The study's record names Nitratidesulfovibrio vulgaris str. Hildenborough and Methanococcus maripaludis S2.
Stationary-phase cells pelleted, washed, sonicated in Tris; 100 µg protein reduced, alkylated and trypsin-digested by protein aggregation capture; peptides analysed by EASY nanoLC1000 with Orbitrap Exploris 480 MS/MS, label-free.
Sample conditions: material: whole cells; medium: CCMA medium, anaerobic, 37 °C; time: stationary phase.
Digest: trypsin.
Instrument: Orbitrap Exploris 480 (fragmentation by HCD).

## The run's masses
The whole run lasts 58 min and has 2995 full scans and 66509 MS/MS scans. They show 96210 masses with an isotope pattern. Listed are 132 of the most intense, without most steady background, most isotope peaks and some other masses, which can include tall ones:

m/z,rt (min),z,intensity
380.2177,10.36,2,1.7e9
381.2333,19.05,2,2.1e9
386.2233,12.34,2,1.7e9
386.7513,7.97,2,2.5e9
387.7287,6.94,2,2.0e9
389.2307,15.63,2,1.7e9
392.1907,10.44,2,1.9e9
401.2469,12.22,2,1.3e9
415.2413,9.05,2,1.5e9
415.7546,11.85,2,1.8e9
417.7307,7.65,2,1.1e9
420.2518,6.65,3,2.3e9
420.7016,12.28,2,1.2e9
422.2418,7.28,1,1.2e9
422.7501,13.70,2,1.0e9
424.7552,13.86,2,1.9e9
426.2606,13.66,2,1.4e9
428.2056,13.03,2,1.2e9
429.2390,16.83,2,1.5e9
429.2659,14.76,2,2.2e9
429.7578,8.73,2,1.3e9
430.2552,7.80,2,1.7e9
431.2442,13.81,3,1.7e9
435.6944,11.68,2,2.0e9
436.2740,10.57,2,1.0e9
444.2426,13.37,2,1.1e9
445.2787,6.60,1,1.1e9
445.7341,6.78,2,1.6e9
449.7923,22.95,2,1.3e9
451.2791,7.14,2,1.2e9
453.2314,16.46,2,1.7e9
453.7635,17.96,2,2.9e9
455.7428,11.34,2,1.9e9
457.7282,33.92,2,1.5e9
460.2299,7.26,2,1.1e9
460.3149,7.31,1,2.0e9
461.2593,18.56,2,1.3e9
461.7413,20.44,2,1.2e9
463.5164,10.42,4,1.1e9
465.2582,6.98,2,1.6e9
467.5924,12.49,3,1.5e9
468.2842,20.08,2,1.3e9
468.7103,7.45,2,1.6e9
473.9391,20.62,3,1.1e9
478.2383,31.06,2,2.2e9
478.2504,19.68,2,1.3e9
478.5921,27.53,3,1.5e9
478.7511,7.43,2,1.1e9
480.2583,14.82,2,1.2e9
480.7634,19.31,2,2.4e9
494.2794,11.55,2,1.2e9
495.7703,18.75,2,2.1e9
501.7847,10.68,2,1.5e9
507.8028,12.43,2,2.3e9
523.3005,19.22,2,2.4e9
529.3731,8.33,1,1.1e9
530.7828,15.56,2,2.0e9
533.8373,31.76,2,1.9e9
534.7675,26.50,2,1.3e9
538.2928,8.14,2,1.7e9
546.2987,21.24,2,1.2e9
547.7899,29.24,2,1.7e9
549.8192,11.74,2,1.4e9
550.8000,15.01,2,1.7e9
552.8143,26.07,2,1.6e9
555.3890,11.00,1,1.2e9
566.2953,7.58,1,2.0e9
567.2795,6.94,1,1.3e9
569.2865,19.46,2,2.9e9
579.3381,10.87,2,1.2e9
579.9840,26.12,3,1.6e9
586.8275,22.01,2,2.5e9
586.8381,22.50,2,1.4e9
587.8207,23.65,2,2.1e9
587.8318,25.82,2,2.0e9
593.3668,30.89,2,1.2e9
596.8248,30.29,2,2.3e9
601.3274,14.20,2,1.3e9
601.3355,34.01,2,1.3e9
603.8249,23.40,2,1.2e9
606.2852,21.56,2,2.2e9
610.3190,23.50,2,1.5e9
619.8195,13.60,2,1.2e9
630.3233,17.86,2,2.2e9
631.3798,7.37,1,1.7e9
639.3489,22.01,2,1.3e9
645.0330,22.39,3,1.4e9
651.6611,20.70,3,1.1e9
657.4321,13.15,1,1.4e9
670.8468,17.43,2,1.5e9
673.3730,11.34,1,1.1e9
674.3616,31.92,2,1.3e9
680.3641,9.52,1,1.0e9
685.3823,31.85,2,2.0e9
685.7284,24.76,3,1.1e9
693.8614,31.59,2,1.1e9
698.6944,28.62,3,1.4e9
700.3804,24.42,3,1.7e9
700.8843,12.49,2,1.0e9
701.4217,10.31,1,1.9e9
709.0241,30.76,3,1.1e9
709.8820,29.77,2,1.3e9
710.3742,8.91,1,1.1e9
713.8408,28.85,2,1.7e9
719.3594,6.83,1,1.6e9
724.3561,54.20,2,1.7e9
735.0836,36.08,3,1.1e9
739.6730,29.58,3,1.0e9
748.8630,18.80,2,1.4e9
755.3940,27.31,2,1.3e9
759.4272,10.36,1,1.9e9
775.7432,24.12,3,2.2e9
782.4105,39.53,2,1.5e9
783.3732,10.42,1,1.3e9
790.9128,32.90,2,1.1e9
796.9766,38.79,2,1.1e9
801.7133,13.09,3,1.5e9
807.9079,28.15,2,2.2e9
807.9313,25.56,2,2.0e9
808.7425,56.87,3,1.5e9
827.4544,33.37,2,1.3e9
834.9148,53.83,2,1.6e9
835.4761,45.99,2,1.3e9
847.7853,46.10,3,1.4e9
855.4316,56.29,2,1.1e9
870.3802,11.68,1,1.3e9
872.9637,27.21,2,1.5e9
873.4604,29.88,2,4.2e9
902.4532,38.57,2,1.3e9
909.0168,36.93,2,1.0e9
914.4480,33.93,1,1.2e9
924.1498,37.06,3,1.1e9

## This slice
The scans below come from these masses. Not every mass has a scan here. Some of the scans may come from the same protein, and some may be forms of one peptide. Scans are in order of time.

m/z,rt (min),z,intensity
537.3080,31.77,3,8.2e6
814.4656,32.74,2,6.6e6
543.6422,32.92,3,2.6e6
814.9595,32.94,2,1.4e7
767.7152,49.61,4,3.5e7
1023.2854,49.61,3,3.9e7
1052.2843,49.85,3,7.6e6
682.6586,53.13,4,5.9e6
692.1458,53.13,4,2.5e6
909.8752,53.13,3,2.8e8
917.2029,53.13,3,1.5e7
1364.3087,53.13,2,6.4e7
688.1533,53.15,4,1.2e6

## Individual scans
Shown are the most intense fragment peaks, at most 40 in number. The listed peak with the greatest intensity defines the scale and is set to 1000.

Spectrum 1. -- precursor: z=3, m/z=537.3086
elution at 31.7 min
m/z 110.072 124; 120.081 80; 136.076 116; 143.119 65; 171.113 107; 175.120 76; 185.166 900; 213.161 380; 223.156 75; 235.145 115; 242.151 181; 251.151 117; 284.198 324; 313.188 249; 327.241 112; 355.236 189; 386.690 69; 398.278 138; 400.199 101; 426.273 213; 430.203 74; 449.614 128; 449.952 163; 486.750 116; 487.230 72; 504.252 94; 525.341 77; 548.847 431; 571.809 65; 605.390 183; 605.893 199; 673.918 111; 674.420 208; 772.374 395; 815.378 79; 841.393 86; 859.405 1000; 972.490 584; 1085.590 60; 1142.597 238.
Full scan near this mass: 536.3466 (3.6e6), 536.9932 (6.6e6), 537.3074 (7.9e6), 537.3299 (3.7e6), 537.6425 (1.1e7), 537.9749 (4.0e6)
Ions assigned:
  175.120 y1 +R
  504.252 y5
  772.374 y9
  386.690 y9++
  859.405 y10 +S
  430.203 y10++
  972.490 y11 +L
  486.750 y11++
  1142.597 y13 +GL
  213.161 b2 +IV
  284.198 b3 +A
  355.236 b4 +A
  525.341 b6 +IG
  487.230 y5-NH3
  841.393 y10-H2O
  185.166 a2
  327.241 a4
  143.119 internal VA-CO
  171.113 internal VA
  242.151 internal VAA
  313.188 internal AAIG
Leading candidate: IVAAIGLLSGT[-18.0106]GAANSGR (very likely)
Protein: Aldehyde:ferredoxin oxidoreductase, tungsten-containing (aor, Q72CV4, Nitratidesulfovibrio vulgaris)

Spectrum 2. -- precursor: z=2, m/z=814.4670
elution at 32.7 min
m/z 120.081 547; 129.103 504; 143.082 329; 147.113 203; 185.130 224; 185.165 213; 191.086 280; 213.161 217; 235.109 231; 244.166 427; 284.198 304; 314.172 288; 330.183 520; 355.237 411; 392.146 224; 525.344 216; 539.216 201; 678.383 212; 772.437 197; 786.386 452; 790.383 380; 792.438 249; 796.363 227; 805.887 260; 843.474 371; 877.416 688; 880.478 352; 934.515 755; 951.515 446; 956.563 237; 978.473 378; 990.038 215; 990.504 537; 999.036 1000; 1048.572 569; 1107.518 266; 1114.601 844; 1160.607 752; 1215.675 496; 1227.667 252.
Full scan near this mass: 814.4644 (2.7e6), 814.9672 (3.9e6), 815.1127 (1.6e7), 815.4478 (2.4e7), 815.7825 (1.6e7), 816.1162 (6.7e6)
Compared with scan 1, this peptide measures about 18.02 Da heavier. The peaks in common include that scan's b2, b3, b4 and b6. Shifted by that mass: that scan's y9 to 790.383, y10 to 877.416, y11 to 990.504, y13 to 1160.607.
Ions assigned:
  790.383 y9
  877.416 y10 +S
  990.504 y11 +L
  1160.607 y13 +GL
  213.161 b2 +IV
  284.198 b3 +A
  355.237 b4 +A
  525.344 b6 +IG
  185.165 a2
Leading candidate: IVAAIGLLSGTGAANSGR (very likely)
Protein: Aldehyde:ferredoxin oxidoreductase, tungsten-containing (aor, Q72CV4, Nitratidesulfovibrio vulgaris)

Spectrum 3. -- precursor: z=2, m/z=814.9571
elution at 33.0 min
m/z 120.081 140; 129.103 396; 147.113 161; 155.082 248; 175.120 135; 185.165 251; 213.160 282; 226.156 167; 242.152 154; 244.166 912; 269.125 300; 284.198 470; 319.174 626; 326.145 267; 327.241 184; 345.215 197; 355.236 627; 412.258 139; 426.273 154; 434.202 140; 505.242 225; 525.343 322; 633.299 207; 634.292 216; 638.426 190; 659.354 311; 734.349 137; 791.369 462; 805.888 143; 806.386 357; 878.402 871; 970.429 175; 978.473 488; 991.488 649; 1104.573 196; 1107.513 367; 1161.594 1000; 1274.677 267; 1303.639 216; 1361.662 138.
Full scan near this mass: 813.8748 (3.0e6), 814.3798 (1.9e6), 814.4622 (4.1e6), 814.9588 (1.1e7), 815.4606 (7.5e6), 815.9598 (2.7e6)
Against scan 2, this peptide measures about 0.98 Da heavier. Recurring here: that scan's b2, b3, b4 and b6. Moved by the same mass: that scan's y9 to 791.369, y10 to 878.402, y11 to 991.488, y13 to 1161.594.
Ions assigned:
  175.120 y1 +R
  319.174 y3 +SG
  434.202 y4 +N[+0.9840]
  505.242 y5 +A
  633.299 y7 +GA
  734.349 y8 +T
  791.369 y9 +G
  878.402 y10 +S
  991.488 y11 +L
  1104.573 y12 +L
  1161.594 y13 +G
  1274.677 y14 +I
  213.160 b2 +IV
  284.198 b3 +A
  355.236 b4 +A
  525.343 b6 +IG
  638.426 b7 +L
  185.165 a2
  327.241 a4
  242.152 internal VAA
Leading candidate: IVAAIGLLSGTGAAN[+0.9840]SGR (near certain)
Protein: Aldehyde:ferredoxin oxidoreductase, tungsten-containing (aor, Q72CV4, Nitratidesulfovibrio vulgaris)

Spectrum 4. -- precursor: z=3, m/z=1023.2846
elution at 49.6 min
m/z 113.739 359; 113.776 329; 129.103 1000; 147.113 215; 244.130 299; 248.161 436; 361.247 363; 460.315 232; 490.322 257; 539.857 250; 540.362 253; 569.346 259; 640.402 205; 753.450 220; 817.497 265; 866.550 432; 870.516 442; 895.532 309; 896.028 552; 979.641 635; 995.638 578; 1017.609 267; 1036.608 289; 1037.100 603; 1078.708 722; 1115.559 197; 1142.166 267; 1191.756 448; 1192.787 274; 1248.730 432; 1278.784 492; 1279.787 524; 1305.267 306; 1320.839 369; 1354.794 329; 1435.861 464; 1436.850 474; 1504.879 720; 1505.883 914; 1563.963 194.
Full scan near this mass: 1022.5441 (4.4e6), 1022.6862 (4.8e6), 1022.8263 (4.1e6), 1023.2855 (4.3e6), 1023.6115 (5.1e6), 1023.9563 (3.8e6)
Ions assigned:
  147.113 y1 +K
  248.161 y2 +T
  361.247 y3 +L
  460.315 y4 +V
  1278.784 y12
  1504.879 y14 +PE
  569.346 b5
  866.550 b8 +ILA
  979.641 b9 +L
  490.322 b9++
  1078.708 b10 +V
  539.857 b10++
  1320.839 b12 +LE
  1435.861 b13 +D
  1563.963 b14 +K
  895.532 b16++ +PE
  1036.608 b19++ +PNA
  129.103 y1-H2O
  1017.609 prec-NH3+++
  244.130 internal DK
  540.362 b10++ isotope
  896.028 b16++ isotope
  1279.787 y12 isotope
  1505.883 y14 isotope
Leading candidate: LARLDILALVLEDKPEPNAPLVNIVLTK (very likely)
Protein: Aldehyde:ferredoxin oxidoreductase, tungsten-containing (aor, Q72CV4, Nitratidesulfovibrio vulgaris)

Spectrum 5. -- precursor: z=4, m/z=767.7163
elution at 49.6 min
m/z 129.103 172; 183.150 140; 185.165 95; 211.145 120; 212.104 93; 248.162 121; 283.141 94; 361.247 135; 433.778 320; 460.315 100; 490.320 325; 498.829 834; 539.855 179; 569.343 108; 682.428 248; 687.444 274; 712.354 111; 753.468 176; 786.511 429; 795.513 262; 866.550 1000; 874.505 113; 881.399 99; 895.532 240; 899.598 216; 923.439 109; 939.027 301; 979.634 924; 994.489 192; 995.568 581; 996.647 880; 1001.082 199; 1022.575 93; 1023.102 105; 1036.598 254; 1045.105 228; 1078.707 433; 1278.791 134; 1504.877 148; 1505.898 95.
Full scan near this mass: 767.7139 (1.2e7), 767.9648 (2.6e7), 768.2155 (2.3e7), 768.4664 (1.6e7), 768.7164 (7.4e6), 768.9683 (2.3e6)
Same neutral mass as scan 4, in a different charge state and at about the same time. The peaks in common include scan 4's b10++, b16++, b19++, y2, y3, y4, y12 and y14.
Ions assigned:
  248.162 y2 +TK
  361.247 y3 +L
  460.315 y4 +V
  687.444 y6 +NI
  786.511 y7 +V
  899.598 y8 +L
  996.647 y9 +P
  498.829 y9++
  1278.791 y12 +PNA
  1504.877 y14 +PE
  874.505 y16++ +DK
  939.027 y17++ +E
  995.568 y18++ +L
  1045.105 y19++ +V
  569.343 b5
  682.428 b6 +I
  795.513 b7 +L
  866.550 b8 +A
  433.778 b8++
  979.634 b9 +L
  490.320 b9++
  1078.707 b10 +V
  539.855 b10++
  895.532 b16++
  1001.082 b18++ +PN
  1036.598 b19++ +A
  129.103 y1-H2O
  183.150 internal PL-CO
  211.145 internal PL
  212.104 internal PN
  283.141 internal PNA
Leading candidate: LARLDILALVLEDKPEPNAPLVNIVLTK (near certain)
Protein: Aldehyde:ferredoxin oxidoreductase, tungsten-containing (aor, Q72CV4, Nitratidesulfovibrio vulgaris)

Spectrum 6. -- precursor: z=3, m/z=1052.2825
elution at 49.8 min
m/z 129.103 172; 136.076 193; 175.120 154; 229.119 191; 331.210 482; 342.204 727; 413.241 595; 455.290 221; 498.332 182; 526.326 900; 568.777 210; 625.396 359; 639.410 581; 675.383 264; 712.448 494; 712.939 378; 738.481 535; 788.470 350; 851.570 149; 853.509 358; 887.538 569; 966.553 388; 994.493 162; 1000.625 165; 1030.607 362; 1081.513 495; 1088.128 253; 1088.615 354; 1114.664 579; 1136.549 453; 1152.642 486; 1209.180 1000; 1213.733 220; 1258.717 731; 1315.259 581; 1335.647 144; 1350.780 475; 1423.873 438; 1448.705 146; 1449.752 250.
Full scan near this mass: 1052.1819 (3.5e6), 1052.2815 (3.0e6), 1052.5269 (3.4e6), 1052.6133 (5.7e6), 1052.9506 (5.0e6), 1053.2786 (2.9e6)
Ions assigned:
  175.120 y1 +R
  331.210 y3 +GV
  675.383 y6 +TKD
  788.470 y7 +L
  887.538 y8 +V
  1000.625 y9 +I
  1114.664 y10 +N
  1213.733 y11 +V
  1423.873 y13 +PL
  712.448 y13++
  853.509 y16++ +PNA
  966.553 y18++ +PE
  1030.607 y19++ +K
  1088.128 y20++ +D
  1152.642 y21++ +E
  1209.180 y22++ +L
  1258.717 y23++ +V
  1315.259 y24++ +L
  1350.780 y25++ +A
  229.119 b2 +LD
  342.204 b3 +I
  455.290 b4 +L
  526.326 b5 +A
  639.410 b6 +L
  738.481 b7 +V
  851.570 b8 +L
  498.332 a5
  413.241 internal DILA
Leading candidate: LDILALVLEDKPEPNAPLVNIVLTKDGVR (near certain)
Protein: Aldehyde:ferredoxin oxidoreductase, tungsten-containing (aor, Q72CV4, Nitratidesulfovibrio vulgaris)

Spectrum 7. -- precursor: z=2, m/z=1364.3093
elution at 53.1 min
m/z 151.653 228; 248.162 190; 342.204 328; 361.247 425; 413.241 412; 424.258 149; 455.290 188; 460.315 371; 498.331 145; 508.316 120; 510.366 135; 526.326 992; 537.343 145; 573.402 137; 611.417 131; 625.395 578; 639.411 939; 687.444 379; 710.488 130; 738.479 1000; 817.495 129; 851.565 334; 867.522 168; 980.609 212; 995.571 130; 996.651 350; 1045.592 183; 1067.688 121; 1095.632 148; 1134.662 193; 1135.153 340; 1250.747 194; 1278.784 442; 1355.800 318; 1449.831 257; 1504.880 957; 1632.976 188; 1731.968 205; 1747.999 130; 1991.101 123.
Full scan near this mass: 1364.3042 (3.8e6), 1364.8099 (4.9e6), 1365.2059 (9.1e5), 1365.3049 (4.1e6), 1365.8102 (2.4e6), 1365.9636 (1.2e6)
Against scan 4, this peptide measures about 340.23 Da lighter. Recurring here: scan 4's y2, y3, y4, y12 and y14. Moved by the same mass: scan 4's b8 to 526.326 (b5 here), b9 to 639.411 (b6 here), b10 to 738.479 (b7 here), b12 to 980.609 (b9 here), b13 to 1095.632 (b10 here).
Ions assigned:
  248.162 y2 +TK
  361.247 y3 +L
  460.315 y4 +V
  573.402 y5 +I
  687.444 y6 +N
  996.651 y9 +PLV
  1067.688 y10 +A
  1278.784 y12 +PN
  1504.880 y14 +PE
  1632.976 y15 +K
  1747.999 y16 +D
  995.571 y18++ +LE
  342.204 b3 +LDI
  455.290 b4 +L
  526.326 b5 +A
  639.411 b6 +L
  738.479 b7 +V
  851.565 b8 +L
  980.609 b9 +E
  1095.632 b10 +D
  1449.831 b13 +KPE
  1731.968 b16 +PNA
  1134.662 b21++
  508.316 b5-H2O
  498.331 a5
  611.417 a6
  710.488 a7
  1355.800 prec-NH3++
  413.241 internal DILA
  424.258 internal PLVN
  537.343 internal PLVNI
  1135.153 b21++ isotope
Leading candidate: LDILALVLEDKPEPNAPLVNIVLTK (near certain)
Protein: Aldehyde:ferredoxin oxidoreductase, tungsten-containing (aor, Q72CV4, Nitratidesulfovibrio vulgaris)

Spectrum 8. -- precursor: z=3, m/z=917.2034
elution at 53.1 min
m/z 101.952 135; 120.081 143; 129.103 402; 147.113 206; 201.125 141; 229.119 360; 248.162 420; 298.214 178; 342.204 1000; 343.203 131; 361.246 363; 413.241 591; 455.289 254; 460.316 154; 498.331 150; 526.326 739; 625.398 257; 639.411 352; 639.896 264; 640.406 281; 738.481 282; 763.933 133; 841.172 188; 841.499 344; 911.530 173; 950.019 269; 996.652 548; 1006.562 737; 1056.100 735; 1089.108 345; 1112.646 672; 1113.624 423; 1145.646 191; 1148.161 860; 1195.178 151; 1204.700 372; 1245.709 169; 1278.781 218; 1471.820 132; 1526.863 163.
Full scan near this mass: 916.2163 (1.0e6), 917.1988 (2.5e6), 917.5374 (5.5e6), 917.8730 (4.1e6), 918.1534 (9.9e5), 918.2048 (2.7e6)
Relative to scan 7, this peptide measures about 21.98 Da heavier. Recurring here: that scan's b5, b6, b7, y2, y3, y4, y9 and y12. Shifted by that mass, divided by the ion's charge: that scan's b13 to 1471.820, b21++ to 1145.646, y18++ to 1006.562.
Ions assigned:
  147.113 y1 +K
  248.162 y2 +T
  361.246 y3 +L
  460.316 y4 +V
  996.652 y9
  1278.781 y12 +PNA
  639.896 y12++
  950.019 y17++
  1006.562 y18++ +L
  1056.100 y19++ +V
  1112.646 y20++ +L
  1148.161 y21++ +A
  1204.700 y22++ +L
  229.119 b2 +LD
  342.204 b3 +I
  455.289 b4 +L
  526.326 b5 +A
  639.411 b6 +L
  738.481 b7 +V
  1245.709 b11
  1471.820 b13 +PE
  1089.108 b20++
  1145.646 b21++ +I
  1195.178 b22++ +V
  129.103 y1-H2O
  201.125 a2
  498.331 a5
  911.530 prec-NH3+++
  298.214 internal ILA
  413.241 internal DILA
Leading candidate: LDILALVLEDKPEPNAPLVNIVLTK plus a sodium ion in place of a proton (+21.982 Da), site not determined (very likely)
Protein: Aldehyde:ferredoxin oxidoreductase, tungsten-containing (aor, Q72CV4, Nitratidesulfovibrio vulgaris)

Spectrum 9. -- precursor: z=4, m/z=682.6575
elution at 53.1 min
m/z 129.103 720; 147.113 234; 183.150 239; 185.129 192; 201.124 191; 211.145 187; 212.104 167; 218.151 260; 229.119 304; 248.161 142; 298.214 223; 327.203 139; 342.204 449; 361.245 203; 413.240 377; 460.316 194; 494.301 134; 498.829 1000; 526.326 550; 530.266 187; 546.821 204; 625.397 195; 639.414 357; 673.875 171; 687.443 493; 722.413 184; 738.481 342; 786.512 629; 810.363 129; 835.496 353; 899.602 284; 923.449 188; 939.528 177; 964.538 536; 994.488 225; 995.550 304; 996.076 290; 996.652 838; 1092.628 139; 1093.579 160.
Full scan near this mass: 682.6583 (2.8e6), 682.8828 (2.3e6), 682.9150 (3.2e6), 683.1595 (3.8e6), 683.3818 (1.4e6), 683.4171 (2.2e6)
The same neutral mass as scan 7, in a different charge state and at about the same time. The peaks in common include that scan's b5, b6, b7, y2, y3, y4, y6 and y9.
Ions assigned:
  147.113 y1 +K
  248.161 y2 +T
  361.245 y3 +L
  460.316 y4 +V
  687.443 y6 +NI
  786.512 y7 +V
  899.602 y8 +L
  996.652 y9 +P
  498.829 y9++
  229.119 b2 +LD
  342.204 b3 +I
  526.326 b5 +LA
  639.414 b6 +L
  738.481 b7 +V
  129.103 y1-H2O
  201.124 a2
  183.150 internal PL-CO
  185.129 internal LA
  211.145 internal PL
  212.104 internal PN
  298.214 internal ILA
  327.203 internal LVN
  413.240 internal DILA
Leading candidate: LDILALVLEDKPEPNAPLVNIVLTK (near certain)
Protein: Aldehyde:ferredoxin oxidoreductase, tungsten-containing (aor, Q72CV4, Nitratidesulfovibrio vulgaris)

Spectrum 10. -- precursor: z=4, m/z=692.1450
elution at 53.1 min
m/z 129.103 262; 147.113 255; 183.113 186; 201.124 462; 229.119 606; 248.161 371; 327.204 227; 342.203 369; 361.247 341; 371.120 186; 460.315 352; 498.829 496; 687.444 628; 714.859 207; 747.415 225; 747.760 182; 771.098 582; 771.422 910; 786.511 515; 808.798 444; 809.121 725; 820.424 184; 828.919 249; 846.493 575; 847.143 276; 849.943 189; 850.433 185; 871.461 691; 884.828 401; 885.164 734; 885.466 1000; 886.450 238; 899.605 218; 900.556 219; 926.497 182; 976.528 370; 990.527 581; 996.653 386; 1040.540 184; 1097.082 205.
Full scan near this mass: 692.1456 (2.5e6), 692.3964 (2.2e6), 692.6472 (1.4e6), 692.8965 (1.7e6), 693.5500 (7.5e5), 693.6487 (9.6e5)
Against scan 7, this peptide measures about 37.95 Da heavier. The peaks in common include that scan's b3, y2, y3, y4, y6 and y9.
Ions assigned:
  147.113 y1 +K
  248.161 y2 +T
  361.247 y3 +L
  460.315 y4 +V
  687.444 y6 +NI
  786.511 y7 +V
  899.605 y8 +L
  996.653 y9 +P
  498.829 y9++
  747.415 y20+++
  771.098 y21+++ +A
  808.798 y22+++ +L
  846.493 y23+++ +I
  884.828 y24+++ +D
  229.119 b2 +LD
  342.203 b3 +I
  849.943 b15++
  885.466 b16++ +A
  990.527 b18++ +PL
  1097.082 b20++ +VN
  129.103 y1-H2O
  201.124 a2
  327.204 internal LVN
  885.164 y24+++ isotope
Leading candidate: LDILALVLEDKPEPNAPLVNIVLTK, carrying a calcium ion in place of two protons (+37.947 Da) at an undetermined site (very likely)
Protein: Aldehyde:ferredoxin oxidoreductase, tungsten-containing (aor, Q72CV4, Nitratidesulfovibrio vulgaris)

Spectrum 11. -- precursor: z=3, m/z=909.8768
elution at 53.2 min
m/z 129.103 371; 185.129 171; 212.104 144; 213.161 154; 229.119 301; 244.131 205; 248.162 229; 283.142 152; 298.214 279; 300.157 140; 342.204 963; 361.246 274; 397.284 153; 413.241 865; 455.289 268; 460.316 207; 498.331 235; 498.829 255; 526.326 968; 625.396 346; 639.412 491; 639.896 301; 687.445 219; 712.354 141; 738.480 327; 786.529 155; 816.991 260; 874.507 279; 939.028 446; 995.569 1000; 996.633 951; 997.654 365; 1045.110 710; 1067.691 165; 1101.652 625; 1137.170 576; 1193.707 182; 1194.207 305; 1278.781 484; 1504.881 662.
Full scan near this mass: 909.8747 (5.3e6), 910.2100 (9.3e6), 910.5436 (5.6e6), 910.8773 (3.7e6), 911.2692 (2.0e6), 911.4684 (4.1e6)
Same neutral mass as scan 7, in a different charge state and at about the same time. Shared peaks include that scan's y2, y3, y4, y6, y10, y12, y14 and y18++.
Ions assigned:
  248.162 y2 +TK
  361.246 y3 +L
  460.316 y4 +V
  687.445 y6 +NI
  498.829 y9++ +PLV
  1067.691 y10 +A
  1278.781 y12 +PN
  639.896 y12++
  1504.881 y14 +PE
  816.991 y15++ +K
  874.507 y16++ +D
  939.028 y17++ +E
  995.569 y18++ +L
  1045.110 y19++ +V
  1101.652 y20++ +L
  1137.170 y21++ +A
  1193.707 y22++ +L
  229.119 b2 +LD
  342.204 b3 +I
  455.289 b4 +L
  526.326 b5 +A
  639.412 b6 +L
  738.480 b7 +V
  129.103 y1-H2O
  498.331 a5
  185.129 internal LA
  212.104 internal PN
  213.161 internal LV
  244.131 internal DK
  283.142 internal PNA
  298.214 internal ILA
  397.284 internal LALV
  413.241 internal DILA
  1194.207 y22++ isotope
Leading candidate: LDILALVLEDKPEPNAPLVNIVLTK (near certain)
Protein: Aldehyde:ferredoxin oxidoreductase, tungsten-containing (aor, Q72CV4, Nitratidesulfovibrio vulgaris)

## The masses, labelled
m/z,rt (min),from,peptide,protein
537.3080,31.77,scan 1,IVAAIGLLSGT[-18.0106]GAANSGR,aor
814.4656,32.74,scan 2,IVAAIGLLSGTGAANSGR,aor
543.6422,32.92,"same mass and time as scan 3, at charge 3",IVAAIGLLSGTGAAN[+0.9840]SGR,aor
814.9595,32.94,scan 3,IVAAIGLLSGTGAAN[+0.9840]SGR,aor
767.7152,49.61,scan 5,LARLDILALVLEDKPEPNAPLVNIVLTK,aor
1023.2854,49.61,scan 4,LARLDILALVLEDKPEPNAPLVNIVLTK,aor
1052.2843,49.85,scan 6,LDILALVLEDKPEPNAPLVNIVLTKDGVR,aor
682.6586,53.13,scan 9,LDILALVLEDKPEPNAPLVNIVLTK,aor
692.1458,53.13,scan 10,"LDILALVLEDKPEPNAPLVNIVLTK and a calcium ion in place of two protons (+37.947 Da), position not fixed by the fragments",aor
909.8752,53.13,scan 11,LDILALVLEDKPEPNAPLVNIVLTK,aor
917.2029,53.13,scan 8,"LDILALVLEDKPEPNAPLVNIVLTK and a sodium ion in place of a proton (+21.982 Da), position not fixed by the fragments",aor
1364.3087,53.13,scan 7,LDILALVLEDKPEPNAPLVNIVLTK,aor
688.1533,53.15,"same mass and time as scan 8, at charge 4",LDILALVLEDKPEPNAPLVNIVLTK with a sodium ion in place of a proton (+21.982 Da); the site is not settled,aor

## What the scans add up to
- Scans 1, 2, 3, 4, 5, 6, 7, 8, 9, 10 and 11: 4 peptides of Aldehyde:ferredoxin oxidoreductase, tungsten-containing (aor, Q72CV4, Nitratidesulfovibrio vulgaris). These scans cover residues 52-69 and 95-126 of its 576 residues.